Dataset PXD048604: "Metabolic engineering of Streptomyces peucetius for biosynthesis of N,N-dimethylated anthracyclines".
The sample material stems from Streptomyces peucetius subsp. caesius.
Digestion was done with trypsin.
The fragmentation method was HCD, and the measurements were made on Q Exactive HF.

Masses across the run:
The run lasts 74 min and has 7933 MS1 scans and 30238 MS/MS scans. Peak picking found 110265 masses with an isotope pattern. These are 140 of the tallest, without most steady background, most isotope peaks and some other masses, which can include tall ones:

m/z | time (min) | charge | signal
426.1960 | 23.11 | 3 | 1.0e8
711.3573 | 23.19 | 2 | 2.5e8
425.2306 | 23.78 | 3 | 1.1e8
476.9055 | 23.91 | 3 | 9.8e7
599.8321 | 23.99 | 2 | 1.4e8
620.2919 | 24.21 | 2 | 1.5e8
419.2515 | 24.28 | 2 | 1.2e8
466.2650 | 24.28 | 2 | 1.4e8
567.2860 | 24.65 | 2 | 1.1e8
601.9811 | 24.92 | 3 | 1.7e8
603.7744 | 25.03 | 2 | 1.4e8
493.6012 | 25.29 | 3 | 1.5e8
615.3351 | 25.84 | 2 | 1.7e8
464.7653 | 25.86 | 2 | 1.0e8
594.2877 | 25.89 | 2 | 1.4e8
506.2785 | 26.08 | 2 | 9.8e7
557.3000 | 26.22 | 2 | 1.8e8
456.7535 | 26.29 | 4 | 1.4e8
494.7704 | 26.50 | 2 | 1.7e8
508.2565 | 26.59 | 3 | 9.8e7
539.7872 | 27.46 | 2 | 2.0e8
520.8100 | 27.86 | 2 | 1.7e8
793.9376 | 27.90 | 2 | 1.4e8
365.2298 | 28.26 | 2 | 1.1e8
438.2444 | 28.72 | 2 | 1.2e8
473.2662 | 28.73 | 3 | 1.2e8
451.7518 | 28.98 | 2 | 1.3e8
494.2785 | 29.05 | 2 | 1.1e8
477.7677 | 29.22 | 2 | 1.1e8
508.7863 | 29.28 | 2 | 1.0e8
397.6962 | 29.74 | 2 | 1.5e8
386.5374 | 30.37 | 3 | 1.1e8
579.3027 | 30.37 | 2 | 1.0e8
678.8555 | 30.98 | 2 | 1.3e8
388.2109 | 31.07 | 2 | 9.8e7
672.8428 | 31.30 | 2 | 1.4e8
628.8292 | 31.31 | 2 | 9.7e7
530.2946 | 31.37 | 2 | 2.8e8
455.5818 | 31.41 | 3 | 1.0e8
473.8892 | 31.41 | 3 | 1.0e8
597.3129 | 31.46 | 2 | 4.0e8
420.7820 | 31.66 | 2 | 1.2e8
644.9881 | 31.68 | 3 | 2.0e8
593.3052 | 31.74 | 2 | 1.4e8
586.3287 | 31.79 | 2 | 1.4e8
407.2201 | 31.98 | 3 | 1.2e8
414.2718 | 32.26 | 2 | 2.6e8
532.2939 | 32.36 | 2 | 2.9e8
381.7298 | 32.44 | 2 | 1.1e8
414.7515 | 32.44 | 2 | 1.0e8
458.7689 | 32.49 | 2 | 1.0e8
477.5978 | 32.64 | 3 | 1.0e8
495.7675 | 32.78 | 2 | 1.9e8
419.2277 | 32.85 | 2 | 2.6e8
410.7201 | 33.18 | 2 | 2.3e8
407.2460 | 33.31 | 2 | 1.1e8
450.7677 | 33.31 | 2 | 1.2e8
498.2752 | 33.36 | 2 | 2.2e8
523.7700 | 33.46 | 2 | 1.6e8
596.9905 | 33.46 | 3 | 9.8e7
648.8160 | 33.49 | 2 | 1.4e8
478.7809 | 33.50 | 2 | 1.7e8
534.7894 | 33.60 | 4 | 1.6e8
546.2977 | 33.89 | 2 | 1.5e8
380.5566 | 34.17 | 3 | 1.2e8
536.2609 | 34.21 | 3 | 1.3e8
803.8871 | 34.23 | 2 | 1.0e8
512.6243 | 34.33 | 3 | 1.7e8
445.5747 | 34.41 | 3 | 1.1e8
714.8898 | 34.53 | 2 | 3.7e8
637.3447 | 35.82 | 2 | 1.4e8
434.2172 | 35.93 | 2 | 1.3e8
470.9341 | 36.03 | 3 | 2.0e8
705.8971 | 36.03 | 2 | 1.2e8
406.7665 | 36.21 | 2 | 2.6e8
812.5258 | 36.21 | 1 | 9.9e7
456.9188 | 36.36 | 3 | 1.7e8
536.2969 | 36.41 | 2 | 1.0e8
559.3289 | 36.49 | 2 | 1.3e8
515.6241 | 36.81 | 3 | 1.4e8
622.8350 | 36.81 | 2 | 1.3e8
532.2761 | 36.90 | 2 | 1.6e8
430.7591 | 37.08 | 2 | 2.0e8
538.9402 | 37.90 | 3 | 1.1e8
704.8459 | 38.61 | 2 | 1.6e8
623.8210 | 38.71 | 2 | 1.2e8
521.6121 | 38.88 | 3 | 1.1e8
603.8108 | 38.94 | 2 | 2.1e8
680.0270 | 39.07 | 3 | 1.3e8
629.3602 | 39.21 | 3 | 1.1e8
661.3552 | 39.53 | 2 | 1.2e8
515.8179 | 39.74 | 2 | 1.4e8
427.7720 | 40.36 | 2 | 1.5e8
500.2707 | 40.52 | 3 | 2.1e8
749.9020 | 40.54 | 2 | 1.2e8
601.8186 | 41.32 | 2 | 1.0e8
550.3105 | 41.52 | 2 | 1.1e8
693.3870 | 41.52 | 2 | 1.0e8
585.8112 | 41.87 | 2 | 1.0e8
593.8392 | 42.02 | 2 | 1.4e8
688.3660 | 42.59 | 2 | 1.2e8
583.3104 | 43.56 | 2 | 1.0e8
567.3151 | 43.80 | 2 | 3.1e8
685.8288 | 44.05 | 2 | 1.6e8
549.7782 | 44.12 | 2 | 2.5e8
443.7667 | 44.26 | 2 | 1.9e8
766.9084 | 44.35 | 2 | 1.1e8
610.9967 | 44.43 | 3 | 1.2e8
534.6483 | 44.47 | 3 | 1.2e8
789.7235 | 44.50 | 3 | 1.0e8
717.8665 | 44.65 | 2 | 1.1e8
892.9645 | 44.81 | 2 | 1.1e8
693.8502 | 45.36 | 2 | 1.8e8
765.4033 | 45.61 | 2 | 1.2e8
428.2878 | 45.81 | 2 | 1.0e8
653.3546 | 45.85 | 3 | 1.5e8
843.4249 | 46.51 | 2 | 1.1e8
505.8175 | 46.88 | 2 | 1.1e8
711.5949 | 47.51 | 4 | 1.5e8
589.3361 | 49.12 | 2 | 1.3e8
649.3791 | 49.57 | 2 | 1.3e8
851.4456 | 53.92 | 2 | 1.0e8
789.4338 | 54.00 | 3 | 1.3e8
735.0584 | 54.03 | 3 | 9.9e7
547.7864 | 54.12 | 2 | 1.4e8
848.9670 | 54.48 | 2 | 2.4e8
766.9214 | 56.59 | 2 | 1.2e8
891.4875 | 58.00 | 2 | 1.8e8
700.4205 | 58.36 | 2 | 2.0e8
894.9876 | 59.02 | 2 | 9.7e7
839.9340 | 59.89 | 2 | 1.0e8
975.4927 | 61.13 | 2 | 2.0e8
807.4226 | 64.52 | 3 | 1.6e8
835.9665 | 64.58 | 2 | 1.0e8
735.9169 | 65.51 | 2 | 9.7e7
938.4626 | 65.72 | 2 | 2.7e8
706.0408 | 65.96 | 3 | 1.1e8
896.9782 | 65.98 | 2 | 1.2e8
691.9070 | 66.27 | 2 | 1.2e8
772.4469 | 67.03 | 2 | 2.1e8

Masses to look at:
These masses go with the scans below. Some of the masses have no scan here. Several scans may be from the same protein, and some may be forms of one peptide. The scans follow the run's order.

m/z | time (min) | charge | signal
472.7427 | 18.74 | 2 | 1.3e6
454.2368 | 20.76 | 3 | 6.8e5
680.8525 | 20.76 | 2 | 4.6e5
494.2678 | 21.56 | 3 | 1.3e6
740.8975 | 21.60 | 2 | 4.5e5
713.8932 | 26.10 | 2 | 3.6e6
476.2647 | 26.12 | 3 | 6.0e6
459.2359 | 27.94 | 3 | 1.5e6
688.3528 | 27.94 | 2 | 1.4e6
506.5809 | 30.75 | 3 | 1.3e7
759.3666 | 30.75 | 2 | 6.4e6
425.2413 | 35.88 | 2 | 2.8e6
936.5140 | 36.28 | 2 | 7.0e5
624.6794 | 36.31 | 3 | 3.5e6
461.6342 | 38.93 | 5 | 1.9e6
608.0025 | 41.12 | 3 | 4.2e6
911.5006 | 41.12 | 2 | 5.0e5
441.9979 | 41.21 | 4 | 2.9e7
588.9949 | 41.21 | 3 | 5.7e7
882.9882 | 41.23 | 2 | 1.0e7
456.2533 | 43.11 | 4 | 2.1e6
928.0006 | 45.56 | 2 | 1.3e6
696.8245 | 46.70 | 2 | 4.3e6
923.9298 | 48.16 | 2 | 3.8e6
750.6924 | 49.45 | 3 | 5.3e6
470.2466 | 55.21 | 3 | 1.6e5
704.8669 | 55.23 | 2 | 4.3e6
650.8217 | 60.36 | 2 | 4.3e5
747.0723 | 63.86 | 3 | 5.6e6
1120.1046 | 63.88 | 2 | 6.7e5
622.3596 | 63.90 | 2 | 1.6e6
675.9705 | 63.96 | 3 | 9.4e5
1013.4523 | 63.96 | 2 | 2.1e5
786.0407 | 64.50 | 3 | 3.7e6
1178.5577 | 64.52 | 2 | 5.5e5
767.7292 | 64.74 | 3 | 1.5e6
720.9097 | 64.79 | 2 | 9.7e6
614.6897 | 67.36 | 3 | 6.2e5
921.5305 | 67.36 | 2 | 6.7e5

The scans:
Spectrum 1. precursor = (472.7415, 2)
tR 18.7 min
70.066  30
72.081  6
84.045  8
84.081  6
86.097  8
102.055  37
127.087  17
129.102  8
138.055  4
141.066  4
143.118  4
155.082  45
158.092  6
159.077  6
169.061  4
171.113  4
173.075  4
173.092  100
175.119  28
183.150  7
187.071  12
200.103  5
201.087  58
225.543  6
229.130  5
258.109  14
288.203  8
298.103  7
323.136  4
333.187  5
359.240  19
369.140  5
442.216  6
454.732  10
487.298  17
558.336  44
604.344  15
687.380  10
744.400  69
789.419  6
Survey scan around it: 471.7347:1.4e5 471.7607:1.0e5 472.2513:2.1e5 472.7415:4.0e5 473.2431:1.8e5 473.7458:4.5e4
Assignment: AEGEAQAIR, 90%
Assigned peaks: 84.045 E-H2O immonium | 86.097 L/I immonium | 102.055 E immonium | 158.092 y_1-NH3 | 159.077 internal-EG-CO | 169.061 internal-EG-H2O | 173.092 a_2 | 175.119 y_1 | 187.071 internal-EG | 200.103 internal-AQ | 201.087 b_2 | 258.109 b_3 | 288.203 y_2 | 359.240 y_3 | 369.140 b_4-H2O | 487.298 y_4 | 558.336 y_5 | 687.380 y_6 | 744.400 y_7

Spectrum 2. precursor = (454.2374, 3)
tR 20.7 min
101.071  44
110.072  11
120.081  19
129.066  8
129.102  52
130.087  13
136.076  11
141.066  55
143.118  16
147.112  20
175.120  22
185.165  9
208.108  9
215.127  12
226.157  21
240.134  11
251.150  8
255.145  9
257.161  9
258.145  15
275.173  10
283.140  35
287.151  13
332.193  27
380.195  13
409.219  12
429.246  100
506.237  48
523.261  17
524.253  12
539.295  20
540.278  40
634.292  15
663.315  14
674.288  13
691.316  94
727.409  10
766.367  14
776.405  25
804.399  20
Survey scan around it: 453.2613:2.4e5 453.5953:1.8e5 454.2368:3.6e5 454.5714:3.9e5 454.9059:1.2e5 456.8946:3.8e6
Assignment: FRSDQGLQPGQK, 99%
Assigned peaks: 101.071 Q immonium | 120.081 F immonium | 129.102 y_1-H2O | 130.087 y_1-NH3 | 147.112 y_1 | 215.127 y_4²⁺ | 257.161 y_2-H2O | 258.145 y_2-NH3 | 275.173 y_2 | 283.140 internal-QPG | 287.151 b_2-NH3 | 332.193 y_3 | 429.246 y_4 | 506.237 b_4 | 540.278 y_5-NH3 | 634.292 b_5 | 674.288 b_6-NH3 | 691.316 b_6 | 727.409 y_7 | 776.405 a_7 | 804.399 b_7

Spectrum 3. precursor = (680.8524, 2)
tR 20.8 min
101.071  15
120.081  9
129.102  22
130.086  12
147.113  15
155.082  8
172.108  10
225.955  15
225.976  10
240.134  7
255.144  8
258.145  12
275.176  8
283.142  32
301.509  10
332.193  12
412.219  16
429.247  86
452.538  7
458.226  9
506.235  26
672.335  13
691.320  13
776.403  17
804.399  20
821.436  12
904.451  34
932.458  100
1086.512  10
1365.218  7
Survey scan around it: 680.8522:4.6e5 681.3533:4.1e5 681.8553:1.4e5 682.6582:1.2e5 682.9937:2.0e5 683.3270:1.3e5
Same neutral mass as scan 2, in a different charge state and at about the same time. Recurring here: scan 2's b_4, b_6, b_7, y_1, y_3 and y_4.
Assignment: FRSDQGLQPGQK, 99%
Assigned peaks: 101.071 Q immonium | 120.081 F immonium | 129.102 y_1-H2O | 130.086 y_1-NH3 | 147.113 y_1 | 155.082 internal-PG | 258.145 y_2-NH3 | 283.142 internal-QPG | 332.193 y_3 | 412.219 y_4-NH3 | 429.247 y_4 | 506.235 b_4 | 672.335 prec-NH3²⁺ | 691.320 b_6 | 776.403 a_7 | 804.399 b_7 | 932.458 b_8

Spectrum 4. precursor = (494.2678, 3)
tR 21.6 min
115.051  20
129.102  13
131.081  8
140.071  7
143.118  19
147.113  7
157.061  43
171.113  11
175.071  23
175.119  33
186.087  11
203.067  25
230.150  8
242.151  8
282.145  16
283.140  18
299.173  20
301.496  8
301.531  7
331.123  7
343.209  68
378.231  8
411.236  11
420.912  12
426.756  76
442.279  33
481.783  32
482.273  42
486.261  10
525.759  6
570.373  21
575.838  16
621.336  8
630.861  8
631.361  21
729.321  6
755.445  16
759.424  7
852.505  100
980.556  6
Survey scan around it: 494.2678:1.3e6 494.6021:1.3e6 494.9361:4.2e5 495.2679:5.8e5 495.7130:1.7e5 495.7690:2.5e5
Assignment: SDQGLQPGQKVPAR, 99%
Assigned peaks: 143.118 internal-GL-CO | 171.113 internal-GL | 175.071 a_2 | 175.119 y_1 | 186.087 internal-QG | 203.067 b_2 | 242.151 internal-LQ | 283.140 internal-QPG | 299.173 internal-QGL | 331.123 b_3 | 343.209 y_3 | 378.231 y_7²⁺ | 411.236 internal-PGQK | 426.756 y_8²⁺ | 442.279 y_4 | 482.273 y_9-NH3²⁺ | 570.373 y_5 | 575.838 y_11²⁺ | 631.361 y_12-NH3²⁺ | 755.445 y_7 | 852.505 y_8 | 980.556 y_9

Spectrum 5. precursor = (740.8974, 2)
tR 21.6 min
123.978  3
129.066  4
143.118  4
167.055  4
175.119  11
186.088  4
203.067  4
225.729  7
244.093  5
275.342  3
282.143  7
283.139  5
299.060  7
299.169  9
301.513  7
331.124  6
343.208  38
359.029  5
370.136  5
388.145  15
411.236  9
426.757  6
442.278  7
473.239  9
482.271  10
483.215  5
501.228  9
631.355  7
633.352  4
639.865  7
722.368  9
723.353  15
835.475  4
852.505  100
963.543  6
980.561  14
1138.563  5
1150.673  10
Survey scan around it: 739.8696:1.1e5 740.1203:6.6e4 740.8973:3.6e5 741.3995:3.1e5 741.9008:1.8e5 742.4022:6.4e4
The same neutral mass as scan 4, in a different charge state and at about the same time. Recurring here: scan 4's b_2, b_3, y_1, y_3, y_4, y_8, y_8²⁺ and y_9.
Assignment: SDQGLQPGQKVPAR, 99%
Assigned peaks: 175.119 y_1 | 186.088 internal-QG | 203.067 b_2 | 244.093 internal-DQ | 283.139 internal-QPG | 299.169 internal-QGL | 331.124 b_3 | 343.208 y_3 | 370.136 b_4-H2O | 388.145 b_4 | 411.236 internal-PGQK | 426.757 y_8²⁺ | 442.278 y_4 | 482.271 y_9-NH3²⁺ | 483.215 b_5-H2O | 501.228 b_5 | 631.355 y_12-NH3²⁺ | 639.865 y_12²⁺ | 835.475 y_8-NH3 | 852.505 y_8 | 963.543 y_9-NH3 | 980.561 y_9 | 1138.563 b_11 | 1150.673 y_11

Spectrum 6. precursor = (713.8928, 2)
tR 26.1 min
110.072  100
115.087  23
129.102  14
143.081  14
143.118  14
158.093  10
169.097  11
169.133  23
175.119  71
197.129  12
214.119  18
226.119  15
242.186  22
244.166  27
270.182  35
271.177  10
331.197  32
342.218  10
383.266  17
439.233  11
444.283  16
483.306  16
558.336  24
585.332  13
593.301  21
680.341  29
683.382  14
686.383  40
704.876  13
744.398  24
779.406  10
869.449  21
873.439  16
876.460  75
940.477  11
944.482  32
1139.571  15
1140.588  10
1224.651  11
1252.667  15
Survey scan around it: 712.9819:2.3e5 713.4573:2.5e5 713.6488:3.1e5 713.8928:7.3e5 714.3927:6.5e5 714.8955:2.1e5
Compared with scan 1, the neutral mass is about 482.30 Da heavier. The peaks in common include scan 1's y_1, y_5 and y_7. Shifted by that mass: that scan's b_2 to 683.382 (b_7 here).
Assignment: AAALRAEGEAQAIR, 99%
Assigned peaks: 115.087 a_2 | 143.081 b_2 | 158.093 y_1-NH3 | 175.119 y_1 | 214.119 b_3 | 271.177 y_2-NH3 | 342.218 y_3-NH3 | 483.306 b_5 | 558.336 y_5 | 683.382 b_7 | 704.876 prec-H2O²⁺ | 744.398 y_7 | 869.449 b_9 | 873.439 y_8 | 940.477 b_10 | 944.482 y_9 | 1139.571 b_12 | 1252.667 b_13

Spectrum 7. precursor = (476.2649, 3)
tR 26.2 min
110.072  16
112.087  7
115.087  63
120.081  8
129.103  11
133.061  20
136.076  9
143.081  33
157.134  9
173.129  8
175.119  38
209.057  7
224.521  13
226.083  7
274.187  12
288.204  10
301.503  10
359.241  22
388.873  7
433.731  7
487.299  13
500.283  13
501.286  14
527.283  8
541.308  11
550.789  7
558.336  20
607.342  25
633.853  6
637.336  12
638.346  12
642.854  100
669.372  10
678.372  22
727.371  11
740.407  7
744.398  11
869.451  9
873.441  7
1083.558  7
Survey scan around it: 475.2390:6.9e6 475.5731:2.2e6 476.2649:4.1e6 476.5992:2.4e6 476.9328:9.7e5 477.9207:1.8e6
The same neutral mass as scan 6, in a different charge state and at about the same time. The peaks in common include scan 6's b_2, b_9, y_1, y_5, y_7 and y_8.
Assignment: AAALRAEGEAQAIR, 99%
Assigned peaks: 112.087 R-NH3 immonium | 115.087 a_2 | 143.081 b_2 | 175.119 y_1 | 288.204 y_2 | 359.241 y_3 | 487.299 y_4 | 541.308 y_5-NH3 | 550.789 y_10²⁺ | 558.336 y_5 | 607.342 y_11²⁺ | 633.853 y_12-H2O²⁺ | 642.854 y_12²⁺ | 669.372 y_6-H2O | 678.372 y_13²⁺ | 727.371 y_7-NH3 | 740.407 b_8 | 744.398 y_7 | 869.451 b_9 | 873.441 y_8 | 1083.558 y_10-NH3

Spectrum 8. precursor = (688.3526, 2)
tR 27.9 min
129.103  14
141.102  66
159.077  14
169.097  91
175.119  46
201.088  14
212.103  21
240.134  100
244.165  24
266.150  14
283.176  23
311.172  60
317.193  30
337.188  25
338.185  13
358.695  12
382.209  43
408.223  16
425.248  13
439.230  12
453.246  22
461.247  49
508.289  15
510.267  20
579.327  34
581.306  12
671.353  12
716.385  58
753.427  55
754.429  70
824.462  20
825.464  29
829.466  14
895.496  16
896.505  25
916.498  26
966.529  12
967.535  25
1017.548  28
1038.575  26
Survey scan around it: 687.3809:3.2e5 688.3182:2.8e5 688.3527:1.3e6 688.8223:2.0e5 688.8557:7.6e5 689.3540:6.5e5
Assignment: ASAETSIHAAVYR, 99%
Assigned peaks: 159.077 b_2 | 175.119 y_1 | 212.103 b_3-H2O | 338.185 y_2 | 358.695 y_6²⁺ | 439.230 internal-TSIH | 508.289 y_4 | 579.327 y_5 | 716.385 y_6 | 829.466 y_7 | 916.498 y_8 | 1017.548 y_9

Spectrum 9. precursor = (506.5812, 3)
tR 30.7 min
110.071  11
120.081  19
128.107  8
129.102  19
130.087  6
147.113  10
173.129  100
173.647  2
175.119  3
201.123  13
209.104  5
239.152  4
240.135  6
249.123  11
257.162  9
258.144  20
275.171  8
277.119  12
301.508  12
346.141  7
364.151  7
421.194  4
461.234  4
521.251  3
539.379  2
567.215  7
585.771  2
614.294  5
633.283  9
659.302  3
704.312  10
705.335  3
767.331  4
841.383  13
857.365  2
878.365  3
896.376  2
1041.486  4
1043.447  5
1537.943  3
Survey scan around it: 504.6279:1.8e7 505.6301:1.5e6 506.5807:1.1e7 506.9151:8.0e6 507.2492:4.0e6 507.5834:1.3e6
Assignment: TVFESIHAGDADQK, 99%
Assigned peaks: 110.071 H immonium | 120.081 F immonium | 129.102 y_1-H2O | 130.087 y_1-NH3 | 147.113 y_1 | 173.129 a_2 | 201.123 b_2 | 209.104 internal-HA | 249.123 internal-FE-CO | 257.162 y_2-H2O | 258.144 y_2-NH3 | 275.171 y_2 | 277.119 internal-FE | 346.141 internal-FES-H2O | 364.151 internal-FES | 421.194 y_8²⁺ | 461.234 y_4 | 521.251 y_10²⁺ | 585.771 y_11²⁺ | 633.283 y_6 | 659.302 y_12²⁺ | 704.312 y_7 | 841.383 y_8 | 1041.486 y_10

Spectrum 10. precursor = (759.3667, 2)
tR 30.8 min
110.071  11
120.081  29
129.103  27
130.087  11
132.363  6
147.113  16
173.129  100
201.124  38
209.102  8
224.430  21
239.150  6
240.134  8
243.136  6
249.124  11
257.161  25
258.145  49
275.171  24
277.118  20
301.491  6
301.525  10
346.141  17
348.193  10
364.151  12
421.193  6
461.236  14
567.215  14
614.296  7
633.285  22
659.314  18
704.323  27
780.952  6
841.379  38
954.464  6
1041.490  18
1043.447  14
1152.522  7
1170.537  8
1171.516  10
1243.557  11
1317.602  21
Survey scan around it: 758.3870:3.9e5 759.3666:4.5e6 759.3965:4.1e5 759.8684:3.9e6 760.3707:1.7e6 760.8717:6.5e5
The same neutral mass as scan 9, at another charge and at about the same time. Shared peaks include scan 9's y_2, y_4, y_6, y_7, y_8, y_8²⁺, y_10 and y_12²⁺.
Assignment: TVFESIHAGDADQK, 99%
Assigned peaks: 110.071 H immonium | 120.081 F immonium | 129.103 y_1-H2O | 130.087 y_1-NH3 | 147.113 y_1 | 173.129 a_2 | 201.124 b_2 | 209.102 internal-HA | 249.124 internal-FE-CO | 257.161 y_2-H2O | 258.145 y_2-NH3 | 275.171 y_2 | 277.118 internal-FE | 346.141 internal-FES-H2O | 348.193 b_3 | 364.151 internal-FES | 421.193 y_8²⁺ | 461.236 y_4 | 633.285 y_6 | 659.314 y_12²⁺ | 704.323 y_7 | 841.379 y_8 | 954.464 y_9 | 1041.490 y_10 | 1152.522 y_11-H2O | 1170.537 y_11 | 1243.557 b_12 | 1317.602 y_12

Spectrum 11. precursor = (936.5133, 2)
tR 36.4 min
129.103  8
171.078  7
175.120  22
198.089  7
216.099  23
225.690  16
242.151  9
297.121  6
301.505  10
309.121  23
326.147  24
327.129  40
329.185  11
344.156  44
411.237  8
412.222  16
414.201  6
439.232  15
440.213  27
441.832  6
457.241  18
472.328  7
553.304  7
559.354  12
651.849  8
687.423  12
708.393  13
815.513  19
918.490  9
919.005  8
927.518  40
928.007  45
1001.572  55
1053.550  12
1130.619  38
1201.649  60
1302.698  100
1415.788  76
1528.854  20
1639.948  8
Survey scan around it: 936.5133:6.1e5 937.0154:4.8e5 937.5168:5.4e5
Assignment: QSQILTAEGEKQSAILR, 99%
Assigned peaks: 175.120 y_1 | 198.089 b_2-H2O | 216.099 b_2 | 242.151 internal-QI | 326.147 b_3-H2O | 327.129 b_3-NH3 | 329.185 internal-SQI | 344.156 b_3 | 439.232 b_4-H2O | 440.213 b_4-NH3 | 457.241 b_4 | 472.328 y_4 | 553.304 b_5-NH3 | 559.354 y_5 | 651.849 y_12²⁺ | 687.423 y_6 | 708.393 y_13²⁺ | 815.513 y_7 | 927.518 prec-H2O²⁺ | 928.007 prec-NH3²⁺ | 1001.572 y_9 | 1130.619 y_10 | 1201.649 y_11 | 1302.698 y_12 | 1415.788 y_13 | 1528.854 y_14

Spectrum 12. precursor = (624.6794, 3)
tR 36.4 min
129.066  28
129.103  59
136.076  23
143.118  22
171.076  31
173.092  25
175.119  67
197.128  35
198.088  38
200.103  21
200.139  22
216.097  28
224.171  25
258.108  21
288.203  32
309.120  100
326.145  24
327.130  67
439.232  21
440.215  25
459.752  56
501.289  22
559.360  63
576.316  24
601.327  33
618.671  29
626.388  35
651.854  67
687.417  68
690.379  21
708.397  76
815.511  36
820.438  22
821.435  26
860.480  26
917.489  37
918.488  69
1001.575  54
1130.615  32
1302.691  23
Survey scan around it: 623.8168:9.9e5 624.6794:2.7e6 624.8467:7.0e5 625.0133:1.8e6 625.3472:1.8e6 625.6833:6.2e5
Same neutral mass as scan 11, in a different charge state and at about the same time. Recurring here: scan 11's y_5, y_6, y_7, y_9, y_10, y_12, y_12²⁺ and y_13²⁺.
Assignment: QSQILTAEGEKQSAILR, 99%
Assigned peaks: 173.092 internal-TA | 175.119 y_1 | 198.088 b_2-H2O | 216.097 b_2 | 258.108 internal-AEG | 288.203 y_2 | 326.145 b_3-H2O | 327.130 b_3-NH3 | 439.232 b_4-H2O | 440.215 b_4-NH3 | 501.289 y_9²⁺ | 559.360 y_5 | 601.327 y_11²⁺ | 618.671 prec-H2O³⁺ | 651.854 y_12²⁺ | 687.417 y_6 | 708.397 y_13²⁺ | 815.511 y_7 | 1001.575 y_9 | 1130.615 y_10 | 1302.691 y_12

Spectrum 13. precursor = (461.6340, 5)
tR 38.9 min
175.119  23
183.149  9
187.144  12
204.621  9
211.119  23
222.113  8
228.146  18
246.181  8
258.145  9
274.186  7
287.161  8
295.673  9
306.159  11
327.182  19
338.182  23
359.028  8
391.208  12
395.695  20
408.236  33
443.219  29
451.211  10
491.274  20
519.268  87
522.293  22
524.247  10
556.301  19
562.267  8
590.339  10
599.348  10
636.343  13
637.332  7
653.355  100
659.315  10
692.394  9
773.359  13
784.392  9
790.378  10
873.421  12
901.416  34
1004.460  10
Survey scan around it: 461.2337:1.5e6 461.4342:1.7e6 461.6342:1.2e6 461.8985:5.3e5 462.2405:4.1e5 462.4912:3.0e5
Assignment: GESGGQISGQMRRLGDGVAWSR, 60%
Assigned peaks: 175.119 y_1 | 258.145 internal-ISG | 338.182 y_6²⁺ | 395.695 y_7²⁺ | 519.268 y_4 | 773.359 y_7-NH3 | 790.378 y_7

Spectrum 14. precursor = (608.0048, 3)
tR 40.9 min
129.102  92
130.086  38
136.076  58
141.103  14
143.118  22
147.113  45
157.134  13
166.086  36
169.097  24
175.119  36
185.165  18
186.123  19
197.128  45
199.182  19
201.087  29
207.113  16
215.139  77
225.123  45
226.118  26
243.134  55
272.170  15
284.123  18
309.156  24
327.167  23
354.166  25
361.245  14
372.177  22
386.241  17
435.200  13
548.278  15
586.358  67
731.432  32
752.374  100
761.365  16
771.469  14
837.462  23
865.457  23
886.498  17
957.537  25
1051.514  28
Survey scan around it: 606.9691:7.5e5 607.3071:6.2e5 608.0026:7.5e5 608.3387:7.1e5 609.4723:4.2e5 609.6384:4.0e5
Assignment: YRDLFGIADK(+57.02)PQTIK, 90%
Assigned peaks: 129.102 y_1-H2O | 130.086 y_1-NH3 | 136.076 Y immonium | 147.113 y_1 | 309.156 internal-PQT-H2O | 327.167 internal-PQT | 361.245 y_3 | 386.241 y_6²⁺ | 435.200 b_3 | 548.278 b_4 | 586.358 y_5 | 752.374 b_6 | 771.469 y_6 | 837.462 a_7 | 865.457 b_7 | 886.498 y_7 | 957.537 y_8 | 1051.514 b_9

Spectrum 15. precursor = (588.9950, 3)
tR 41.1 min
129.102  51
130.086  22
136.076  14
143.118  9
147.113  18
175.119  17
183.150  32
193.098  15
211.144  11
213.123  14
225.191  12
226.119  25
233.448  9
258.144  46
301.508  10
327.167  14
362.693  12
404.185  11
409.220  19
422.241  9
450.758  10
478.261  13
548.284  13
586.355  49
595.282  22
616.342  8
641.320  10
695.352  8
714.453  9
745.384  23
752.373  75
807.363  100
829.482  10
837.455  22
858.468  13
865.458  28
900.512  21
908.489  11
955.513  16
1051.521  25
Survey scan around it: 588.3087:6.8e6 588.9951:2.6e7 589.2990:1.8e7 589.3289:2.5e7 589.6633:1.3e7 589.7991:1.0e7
Relative to scan 14, the neutral mass is about 57.03 Da lighter. Shared peaks include that scan's b_4, b_6, b_7, b_9, y_1 and y_5. Shifted by that mass: scan 14's y_6 to 714.453, y_7 to 829.482, y_8 to 900.512.
Assignment: YRDLFGIADKPQTIK, 99%
Assigned peaks: 129.102 y_1-H2O | 130.086 y_1-NH3 | 136.076 Y immonium | 147.113 y_1 | 327.167 internal-PQT | 450.758 y_8²⁺ | 548.284 b_4 | 586.355 y_5 | 695.352 b_5 | 714.453 y_6 | 752.373 b_6 | 829.482 y_7 | 865.458 b_7 | 900.512 y_8 | 1051.521 b_9

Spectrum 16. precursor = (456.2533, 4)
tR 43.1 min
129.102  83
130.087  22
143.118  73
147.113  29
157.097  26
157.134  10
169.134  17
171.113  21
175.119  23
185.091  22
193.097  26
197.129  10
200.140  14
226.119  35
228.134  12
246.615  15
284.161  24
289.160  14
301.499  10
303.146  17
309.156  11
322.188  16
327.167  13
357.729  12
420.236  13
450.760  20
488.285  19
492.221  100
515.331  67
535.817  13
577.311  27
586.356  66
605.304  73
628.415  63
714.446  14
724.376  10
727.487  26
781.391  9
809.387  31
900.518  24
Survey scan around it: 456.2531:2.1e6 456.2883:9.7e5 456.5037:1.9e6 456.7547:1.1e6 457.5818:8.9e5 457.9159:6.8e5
Relative to scan 15, the neutral mass is about 57.02 Da heavier. Shared peaks include scan 15's y_1, y_5, y_6, y_8 and y_8²⁺. Shifted by that mass: that scan's b_4 to 605.304, b_6 to 809.387.
Assignment: (+57.02)-YRDLFGIADKPQTIK, 70%
Assigned peaks: 129.102 y_1-H2O | 130.087 y_1-NH3 | 147.113 y_1 | 193.097 a_1 | 246.615 b_3²⁺ | 309.156 internal-PQT-H2O | 327.167 internal-PQT | 357.729 y_6²⁺ | 450.760 y_8²⁺ | 492.221 b_3 | 535.817 y_10²⁺ | 577.311 a_4 | 586.356 y_5 | 605.304 b_4 | 714.446 y_6 | 809.387 b_6 | 900.518 y_8

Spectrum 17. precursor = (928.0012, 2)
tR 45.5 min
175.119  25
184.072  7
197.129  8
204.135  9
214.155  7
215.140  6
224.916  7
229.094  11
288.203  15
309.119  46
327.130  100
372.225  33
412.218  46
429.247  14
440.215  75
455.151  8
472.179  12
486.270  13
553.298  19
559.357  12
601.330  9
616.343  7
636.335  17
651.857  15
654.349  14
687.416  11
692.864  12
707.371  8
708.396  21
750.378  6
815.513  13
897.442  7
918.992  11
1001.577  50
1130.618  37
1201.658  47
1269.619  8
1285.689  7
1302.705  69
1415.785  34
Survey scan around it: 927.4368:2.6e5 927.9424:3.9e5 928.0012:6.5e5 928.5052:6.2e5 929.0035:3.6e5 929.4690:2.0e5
Against scan 11, the neutral mass is about 17.02 Da lighter. The peaks in common include scan 11's y_7, y_9, y_10, y_11, y_12, y_12²⁺, y_13 and y_13²⁺. Moved by the same mass: scan 11's b_3 to 327.130, b_4 to 440.215.
Assignment: (-17.03)-QSQILTAEGEKQSAILR, 99%
Assigned peaks: 175.119 y_1 | 197.129 internal-LT-H2O | 215.140 internal-LT | 288.203 y_2 | 309.119 b_3-H2O | 327.130 b_3 | 412.218 a_4 | 440.215 b_4 | 553.298 b_5 | 559.357 y_5 | 601.330 y_11²⁺ | 636.335 b_6-H2O | 651.857 y_12²⁺ | 654.349 b_6 | 687.416 y_6 | 707.371 b_7-H2O | 708.396 y_13²⁺ | 815.513 y_7 | 918.992 prec-H2O²⁺ | 1001.577 y_9 | 1130.618 y_10 | 1201.658 y_11 | 1285.689 y_12-NH3 | 1302.705 y_12 | 1415.785 y_13

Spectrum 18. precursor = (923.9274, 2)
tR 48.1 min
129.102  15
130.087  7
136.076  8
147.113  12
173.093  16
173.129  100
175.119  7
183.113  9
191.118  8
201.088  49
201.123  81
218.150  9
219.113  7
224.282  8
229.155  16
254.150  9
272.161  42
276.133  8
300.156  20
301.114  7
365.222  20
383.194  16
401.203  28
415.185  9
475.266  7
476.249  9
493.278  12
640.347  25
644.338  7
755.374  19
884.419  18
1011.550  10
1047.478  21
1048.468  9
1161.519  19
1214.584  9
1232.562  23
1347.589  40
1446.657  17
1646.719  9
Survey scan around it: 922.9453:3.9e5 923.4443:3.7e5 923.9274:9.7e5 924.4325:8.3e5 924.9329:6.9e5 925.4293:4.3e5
Assignment: TVAEVDANYEDFQFAK, 99%
Assigned peaks: 129.102 y_1-H2O | 130.087 y_1-NH3 | 136.076 Y immonium | 147.113 y_1 | 173.093 internal-AE-CO | 173.129 a_2 | 183.113 b_2-H2O | 191.118 internal-FA-CO | 201.088 internal-AE | 201.123 b_2 | 218.150 y_2 | 219.113 internal-FA | 254.150 b_3-H2O | 272.161 b_3 | 276.133 internal-FQ | 300.156 internal-VAE | 301.114 internal-DAN | 365.222 y_3 | 383.194 b_4-H2O | 401.203 b_4 | 415.185 internal-AEVD | 475.266 y_4-H2O | 476.249 y_4-NH3 | 493.278 y_4 | 640.347 y_5 | 755.374 y_6 | 884.419 y_7 | 1047.478 y_8 | 1161.519 y_9 | 1232.562 y_10 | 1347.589 y_11 | 1446.657 y_12

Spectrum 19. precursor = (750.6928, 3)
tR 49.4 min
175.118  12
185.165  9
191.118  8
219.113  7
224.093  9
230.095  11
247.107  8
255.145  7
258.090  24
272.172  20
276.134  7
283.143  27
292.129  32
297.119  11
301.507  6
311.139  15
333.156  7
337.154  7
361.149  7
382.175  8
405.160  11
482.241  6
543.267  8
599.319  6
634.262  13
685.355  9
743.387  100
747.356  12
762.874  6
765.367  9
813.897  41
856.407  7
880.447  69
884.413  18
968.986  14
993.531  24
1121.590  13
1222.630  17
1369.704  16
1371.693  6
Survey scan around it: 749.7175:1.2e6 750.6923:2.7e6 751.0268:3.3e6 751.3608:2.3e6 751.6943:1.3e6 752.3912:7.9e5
Assignment: GAYFANPC(+57.02)FTQIHPTC(+57.02)IPR, 99%
Assigned peaks: 175.118 y_1 | 191.118 internal-FA-CO | 219.113 internal-FA | 230.095 internal-PC(+57.02)-CO | 255.145 y_2-NH3 | 258.090 internal-PC(+57.02) | 272.172 y_2 | 283.143 internal-YF-CO | 292.129 b_3 | 311.139 internal-YF | 333.156 internal-FAN | 382.175 internal-AYF | 405.160 internal-PC(+57.02)F | 634.262 internal-PC(+57.02)FTQ | 685.355 y_11²⁺ | 743.387 y_6 | 765.367 y_12²⁺ | 813.897 y_13²⁺ | 880.447 y_7 | 993.531 y_8 | 1121.590 y_9 | 1222.630 y_10 | 1369.704 y_11

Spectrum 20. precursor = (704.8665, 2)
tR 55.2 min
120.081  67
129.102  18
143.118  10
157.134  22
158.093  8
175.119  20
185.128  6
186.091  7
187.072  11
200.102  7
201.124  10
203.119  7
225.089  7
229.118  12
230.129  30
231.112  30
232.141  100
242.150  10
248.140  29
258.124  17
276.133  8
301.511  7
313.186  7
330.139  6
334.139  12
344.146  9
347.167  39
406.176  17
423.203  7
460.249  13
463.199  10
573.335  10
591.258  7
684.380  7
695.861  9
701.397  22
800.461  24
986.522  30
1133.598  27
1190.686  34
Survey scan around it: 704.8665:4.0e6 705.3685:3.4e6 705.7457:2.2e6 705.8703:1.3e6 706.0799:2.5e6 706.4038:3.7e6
Assignment: QFFGEVQLLN(+0.98)GR, 99%
Assigned peaks: 120.081 F immonium | 158.093 y_1-NH3 | 175.119 y_1 | 187.072 internal-GE | 201.124 internal-EV-CO | 229.118 internal-EV | 232.141 y_2 | 242.150 internal-QL | 248.140 a_2 | 258.124 b_2-H2O | 276.133 b_2 | 330.139 y_3-NH3 | 334.139 internal-FGE | 347.167 y_3 | 406.176 b_3-NH3 | 423.203 b_3 | 460.249 y_4 | 463.199 b_4-NH3 | 573.335 y_5 | 591.258 b_5-H2O | 695.861 prec-H2O²⁺ | 701.397 y_6 | 800.461 y_7 | 986.522 y_9 | 1133.598 y_10

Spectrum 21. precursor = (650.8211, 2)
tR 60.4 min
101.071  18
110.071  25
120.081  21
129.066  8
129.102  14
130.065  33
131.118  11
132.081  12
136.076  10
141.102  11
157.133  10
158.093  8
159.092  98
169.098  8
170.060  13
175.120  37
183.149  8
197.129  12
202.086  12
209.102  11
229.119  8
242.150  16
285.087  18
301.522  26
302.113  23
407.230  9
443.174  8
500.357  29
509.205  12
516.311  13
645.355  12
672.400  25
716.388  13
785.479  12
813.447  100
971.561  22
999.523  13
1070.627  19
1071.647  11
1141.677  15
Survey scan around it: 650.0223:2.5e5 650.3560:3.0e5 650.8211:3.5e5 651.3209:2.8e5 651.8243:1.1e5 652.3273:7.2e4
Assignment: WDWPAEVLER, 99%
Assigned peaks: 141.102 internal-PA-CO | 158.093 y_1-NH3 | 159.092 W immonium | 169.098 internal-PA | 175.120 y_1 | 229.119 internal-EV | 302.113 b_2 | 407.230 y_7²⁺ | 516.311 y_4 | 645.355 y_5 | 716.388 y_6 | 813.447 y_7 | 999.523 y_8

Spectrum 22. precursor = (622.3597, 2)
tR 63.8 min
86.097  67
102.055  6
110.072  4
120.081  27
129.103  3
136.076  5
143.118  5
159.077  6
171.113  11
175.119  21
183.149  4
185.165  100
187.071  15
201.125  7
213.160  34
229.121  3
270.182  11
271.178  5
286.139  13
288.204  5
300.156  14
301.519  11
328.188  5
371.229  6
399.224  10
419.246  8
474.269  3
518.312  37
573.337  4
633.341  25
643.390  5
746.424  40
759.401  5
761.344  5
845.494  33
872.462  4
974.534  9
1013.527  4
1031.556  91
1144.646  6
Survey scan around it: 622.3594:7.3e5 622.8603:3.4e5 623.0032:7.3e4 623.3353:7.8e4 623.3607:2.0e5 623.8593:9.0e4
Assignment: VLGEVLDVMLR, 99%
Assigned peaks: 86.097 L/I immonium | 102.055 E immonium | 143.118 internal-LG-CO | 159.077 internal-GE-CO | 171.113 internal-LG | 175.119 y_1 | 185.165 a_2 | 187.071 internal-GE | 213.160 b_2 | 270.182 b_3 | 271.178 y_2-NH3 | 286.139 internal-GEV | 288.204 y_2 | 300.156 internal-LGE | 328.188 internal-VLD | 371.229 a_4 | 399.224 b_4 | 419.246 y_3 | 518.312 y_4 | 633.341 y_5 | 746.424 y_6 | 845.494 y_7 | 974.534 y_8 | 1031.556 y_9 | 1144.646 y_10

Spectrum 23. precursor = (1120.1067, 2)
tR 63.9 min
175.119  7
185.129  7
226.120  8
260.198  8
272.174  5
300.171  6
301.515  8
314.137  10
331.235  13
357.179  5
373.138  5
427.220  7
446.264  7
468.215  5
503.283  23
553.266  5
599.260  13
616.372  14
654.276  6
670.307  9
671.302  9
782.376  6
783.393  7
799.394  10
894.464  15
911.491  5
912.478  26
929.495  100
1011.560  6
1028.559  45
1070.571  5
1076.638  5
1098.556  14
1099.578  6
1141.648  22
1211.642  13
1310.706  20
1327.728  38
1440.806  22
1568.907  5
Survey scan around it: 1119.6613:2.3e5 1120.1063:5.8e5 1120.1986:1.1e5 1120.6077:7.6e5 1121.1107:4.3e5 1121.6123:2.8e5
Assignment: IAEGDANKLWIVPSEIGDALK, 99%
Assigned peaks: 185.129 b_2 | 260.198 y_2 | 272.174 internal-LW-CO | 300.171 internal-LW | 314.137 internal-PSE | 331.235 y_3 | 357.179 internal-IGDA | 373.138 internal-AEGD | 427.220 internal-PSEI | 446.264 y_4 | 468.215 b_5-H2O | 503.283 y_5 | 616.372 y_6 | 654.276 b_7-NH3 | 671.302 b_7 | 782.376 b_8-NH3 | 799.394 b_8 | 894.464 b_9-H2O | 911.491 y_9-H2O | 912.478 b_9 | 929.495 y_9 | 1028.559 y_10 | 1070.571 a_10 | 1098.556 b_10 | 1141.648 y_11 | 1211.642 b_11 | 1310.706 b_12 | 1327.728 y_12 | 1440.806 y_13 | 1568.907 y_14

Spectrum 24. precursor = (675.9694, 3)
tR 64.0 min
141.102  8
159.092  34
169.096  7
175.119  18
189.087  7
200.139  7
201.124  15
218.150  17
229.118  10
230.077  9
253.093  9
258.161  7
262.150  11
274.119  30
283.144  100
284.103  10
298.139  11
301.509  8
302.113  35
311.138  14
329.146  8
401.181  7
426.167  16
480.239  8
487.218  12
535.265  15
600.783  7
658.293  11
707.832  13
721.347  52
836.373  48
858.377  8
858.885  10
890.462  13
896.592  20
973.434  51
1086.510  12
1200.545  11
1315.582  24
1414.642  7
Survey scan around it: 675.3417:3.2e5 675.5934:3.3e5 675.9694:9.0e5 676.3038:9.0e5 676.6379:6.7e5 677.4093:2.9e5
Assignment: YFDWVDNLHDWC(+57.02)ISR, 99%
Assigned peaks: 159.092 W immonium | 175.119 y_1 | 201.124 internal-IS | 230.077 internal-DN | 253.093 internal-HD | 262.150 y_2 | 274.119 internal-C(+57.02)I | 283.144 a_2 | 302.113 internal-DW | 311.138 b_2 | 329.146 internal-VDN | 401.181 internal-DWV | 426.167 b_3 | 487.218 y_7²⁺ | 535.265 y_4 | 600.783 y_9²⁺ | 658.293 y_10²⁺ | 707.832 y_11²⁺ | 721.347 y_5 | 836.373 y_6 | 858.377 y_13²⁺ | 858.885 y_13²⁺ M+1 | 973.434 y_7 | 1086.510 y_8 | 1200.545 y_9 | 1315.582 y_10 | 1414.642 y_11

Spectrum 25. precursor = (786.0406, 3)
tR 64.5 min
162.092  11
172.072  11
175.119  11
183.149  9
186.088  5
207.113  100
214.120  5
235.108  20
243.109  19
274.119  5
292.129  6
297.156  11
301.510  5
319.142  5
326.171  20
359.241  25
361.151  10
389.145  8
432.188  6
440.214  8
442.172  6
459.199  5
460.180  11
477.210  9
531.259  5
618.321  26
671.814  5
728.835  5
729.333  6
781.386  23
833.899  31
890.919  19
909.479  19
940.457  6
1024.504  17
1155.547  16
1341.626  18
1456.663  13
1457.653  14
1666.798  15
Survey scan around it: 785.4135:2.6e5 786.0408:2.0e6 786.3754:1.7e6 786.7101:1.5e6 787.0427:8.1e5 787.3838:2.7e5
Assignment: SFGNAVNPLDWMDKYGSDALR, 99%
Assigned peaks: 172.072 internal-GN | 175.119 y_1 | 186.088 internal-NA | 207.113 a_2 | 214.120 internal-VN | 235.108 b_2 | 243.109 internal-GNA | 274.119 b_3-H2O | 292.129 b_3 | 319.142 internal-FGN | 326.171 internal-PLD | 359.241 y_3 | 389.145 b_4-NH3 | 440.214 internal-NPLD | 459.199 b_5-H2O | 460.180 b_5-NH3 | 477.210 b_5 | 618.321 y_6 | 728.835 y_12²⁺ | 729.333 y_12²⁺ M+1 | 781.386 y_7 | 833.899 y_14²⁺ | 890.919 y_15²⁺ | 909.479 y_8 | 940.457 y_16²⁺ | 1024.504 y_9 | 1155.547 y_10 | 1341.626 y_11 | 1456.663 y_12 | 1666.798 y_14

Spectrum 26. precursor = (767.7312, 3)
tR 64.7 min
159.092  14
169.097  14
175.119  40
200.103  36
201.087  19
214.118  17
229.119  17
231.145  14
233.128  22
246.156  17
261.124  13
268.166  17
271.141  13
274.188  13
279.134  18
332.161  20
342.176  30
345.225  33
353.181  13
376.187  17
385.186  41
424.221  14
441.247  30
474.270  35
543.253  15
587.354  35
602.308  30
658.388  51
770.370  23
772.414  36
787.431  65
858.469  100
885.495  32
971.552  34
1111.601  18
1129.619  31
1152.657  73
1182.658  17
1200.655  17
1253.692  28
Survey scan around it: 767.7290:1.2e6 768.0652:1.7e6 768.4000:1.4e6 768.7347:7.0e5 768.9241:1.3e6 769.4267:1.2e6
Assignment: unknown

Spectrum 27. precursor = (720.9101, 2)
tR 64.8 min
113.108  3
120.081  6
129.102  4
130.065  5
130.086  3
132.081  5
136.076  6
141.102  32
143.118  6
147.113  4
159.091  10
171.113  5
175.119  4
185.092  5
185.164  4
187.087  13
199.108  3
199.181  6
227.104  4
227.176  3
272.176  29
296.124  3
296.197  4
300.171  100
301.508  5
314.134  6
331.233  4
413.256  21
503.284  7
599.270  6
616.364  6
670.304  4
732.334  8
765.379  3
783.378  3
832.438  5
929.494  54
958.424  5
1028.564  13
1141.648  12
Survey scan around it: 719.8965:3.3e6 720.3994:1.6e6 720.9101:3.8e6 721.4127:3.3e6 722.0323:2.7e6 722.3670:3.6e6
Relative to scan 23, the neutral mass is about 798.39 Da lighter. Recurring here: that scan's y_3, y_5, y_6, y_9, y_10 and y_11. Moved by the same mass: scan 23's b_10 to 300.171 (b_2 here), b_11 to 413.256 (b_3 here).
Assignment: LWIVPSEIGDALK, 99%
Assigned peaks: 129.102 y_1-H2O | 130.086 y_1-NH3 | 143.118 internal-IG-CO | 147.113 y_1 | 159.091 W immonium | 171.113 internal-IG | 185.092 internal-PS | 272.176 a_2 | 296.124 internal-PSE-H2O | 300.171 b_2 | 314.134 internal-PSE | 331.233 y_3 | 413.256 b_3 | 503.284 y_5 | 599.270 internal-PSEIGD | 616.364 y_6 | 832.438 y_8 | 929.494 y_9 | 1028.564 y_10 | 1141.648 y_11

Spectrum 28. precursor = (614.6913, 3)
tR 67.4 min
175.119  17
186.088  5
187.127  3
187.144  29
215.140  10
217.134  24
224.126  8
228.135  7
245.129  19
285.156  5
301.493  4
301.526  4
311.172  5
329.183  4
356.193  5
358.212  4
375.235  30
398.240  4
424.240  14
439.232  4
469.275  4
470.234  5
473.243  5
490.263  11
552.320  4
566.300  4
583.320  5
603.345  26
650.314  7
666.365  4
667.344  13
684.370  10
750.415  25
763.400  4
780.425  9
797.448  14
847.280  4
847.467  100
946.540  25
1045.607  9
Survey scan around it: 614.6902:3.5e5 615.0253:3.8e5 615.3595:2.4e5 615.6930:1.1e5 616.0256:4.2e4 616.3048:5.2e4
Assignment: TLNAGLNIVVPFIDSIR, 99%
Assigned peaks: 175.119 y_1 | 186.088 internal-NA | 187.144 a_2 | 215.140 b_2 | 217.134 internal-PF-CO | 228.135 internal-LN | 245.129 internal-PF | 285.156 internal-GLN | 311.172 b_3-H2O | 329.183 b_3 | 356.193 internal-LNAG | 358.212 y_3-NH3 | 375.235 y_3 | 398.240 internal-GLNI | 424.240 y_7²⁺ | 439.232 b_5-H2O | 473.243 y_4-NH3 | 490.263 y_4 | 552.320 b_6-H2O | 603.345 y_5 | 666.365 b_7-H2O | 667.344 b_7-NH3 | 684.370 b_7 | 750.415 y_6 | 780.425 b_8-NH3 | 797.448 b_8 | 847.467 y_7 | 946.540 y_8 | 1045.607 y_9

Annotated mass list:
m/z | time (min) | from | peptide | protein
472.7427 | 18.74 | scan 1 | AEGEAQAIR | SPFH/Band 7/PHB domain protein (A0ABY6I319)
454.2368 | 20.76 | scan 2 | FRSDQGLQPGQK | valS
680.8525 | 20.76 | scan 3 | FRSDQGLQPGQK | valS
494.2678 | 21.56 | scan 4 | SDQGLQPGQKVPAR | valS
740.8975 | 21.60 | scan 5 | SDQGLQPGQKVPAR | valS
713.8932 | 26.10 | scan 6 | AAALRAEGEAQAIR | SPFH/Band 7/PHB domain protein (A0ABY6I319)
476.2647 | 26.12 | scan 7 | AAALRAEGEAQAIR | SPFH/Band 7/PHB domain protein (A0ABY6I319)
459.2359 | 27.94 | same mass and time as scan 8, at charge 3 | ASAETSIHAAVYR | -
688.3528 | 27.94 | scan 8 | ASAETSIHAAVYR | -
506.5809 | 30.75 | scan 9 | TVFESIHAGDADQK | SPFH/Band 7/PHB domain protein (A0ABY6I319)
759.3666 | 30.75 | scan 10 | TVFESIHAGDADQK | SPFH/Band 7/PHB domain protein (A0ABY6I319)
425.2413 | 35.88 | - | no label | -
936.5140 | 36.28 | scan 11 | QSQILTAEGEKQSAILR | SPFH/Band 7/PHB domain protein (A0ABY6I319)
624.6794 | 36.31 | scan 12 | QSQILTAEGEKQSAILR | SPFH/Band 7/PHB domain protein (A0ABY6I319)
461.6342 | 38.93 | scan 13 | GESGGQISGQMRRLGDGVAWSR (uncertain) | valS, if the peptide is right
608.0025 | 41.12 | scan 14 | YRDLFGIADK(+57.02)PQTIK | -
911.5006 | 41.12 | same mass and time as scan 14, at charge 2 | YRDLFGIADK(+57.02)PQTIK | -
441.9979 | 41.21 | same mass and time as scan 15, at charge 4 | YRDLFGIADKPQTIK | -
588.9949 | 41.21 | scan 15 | YRDLFGIADKPQTIK | -
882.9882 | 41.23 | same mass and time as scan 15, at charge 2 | YRDLFGIADKPQTIK | -
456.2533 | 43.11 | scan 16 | (+57.02)-YRDLFGIADKPQTIK (uncertain) | -
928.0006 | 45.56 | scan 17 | (-17.03)-QSQILTAEGEKQSAILR | SPFH/Band 7/PHB domain protein (A0ABY6I319)
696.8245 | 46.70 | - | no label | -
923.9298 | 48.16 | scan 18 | TVAEVDANYEDFQFAK | valS
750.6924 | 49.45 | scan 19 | GAYFANPC(+57.02)FTQIHPTC(+57.02)IPR | -
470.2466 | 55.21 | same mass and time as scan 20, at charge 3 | QFFGEVQLLN(+0.98)GR | -
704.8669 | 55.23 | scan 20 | QFFGEVQLLN(+0.98)GR | -
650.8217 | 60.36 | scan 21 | WDWPAEVLER | -
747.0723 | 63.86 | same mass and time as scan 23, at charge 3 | IAEGDANKLWIVPSEIGDALK | SPFH/Band 7/PHB domain protein (A0ABY6I319)
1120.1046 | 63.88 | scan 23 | IAEGDANKLWIVPSEIGDALK | SPFH/Band 7/PHB domain protein (A0ABY6I319)
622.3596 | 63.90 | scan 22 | VLGEVLDVMLR | valS
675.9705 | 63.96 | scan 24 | YFDWVDNLHDWC(+57.02)ISR | valS
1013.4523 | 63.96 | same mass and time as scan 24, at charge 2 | YFDWVDNLHDWC(+57.02)ISR | valS
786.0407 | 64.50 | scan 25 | SFGNAVNPLDWMDKYGSDALR | valS
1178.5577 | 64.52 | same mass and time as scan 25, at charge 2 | SFGNAVNPLDWMDKYGSDALR | valS
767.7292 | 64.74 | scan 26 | no label | -
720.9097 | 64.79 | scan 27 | LWIVPSEIGDALK | SPFH/Band 7/PHB domain protein (A0ABY6I319)
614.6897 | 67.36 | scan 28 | TLNAGLNIVVPFIDSIR | SPFH/Band 7/PHB domain protein (A0ABY6I319)
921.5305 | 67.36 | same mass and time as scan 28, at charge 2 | TLNAGLNIVVPFIDSIR | SPFH/Band 7/PHB domain protein (A0ABY6I319)

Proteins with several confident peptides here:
- Scans 1, 6, 7, 9, 10, 11, 12, 17, 23, 27 and 28: 7 peptides of SPFH/Band 7/PHB domain protein (OGH68_07795, A0ABY6I319). These scans cover residues 43-59, 197-213, 220-247 and 260-280 of its 322 residues.
- Scans 2, 3, 4, 5, 18, 22, 24 and 25: 6 peptides of Valine--tRNA ligase (valS, A0ABY6I816). These scans cover residues 400-414, 534-554, 622-637, 675-685 and 741-756 of its 873 residues. Scan 13 may belong here too.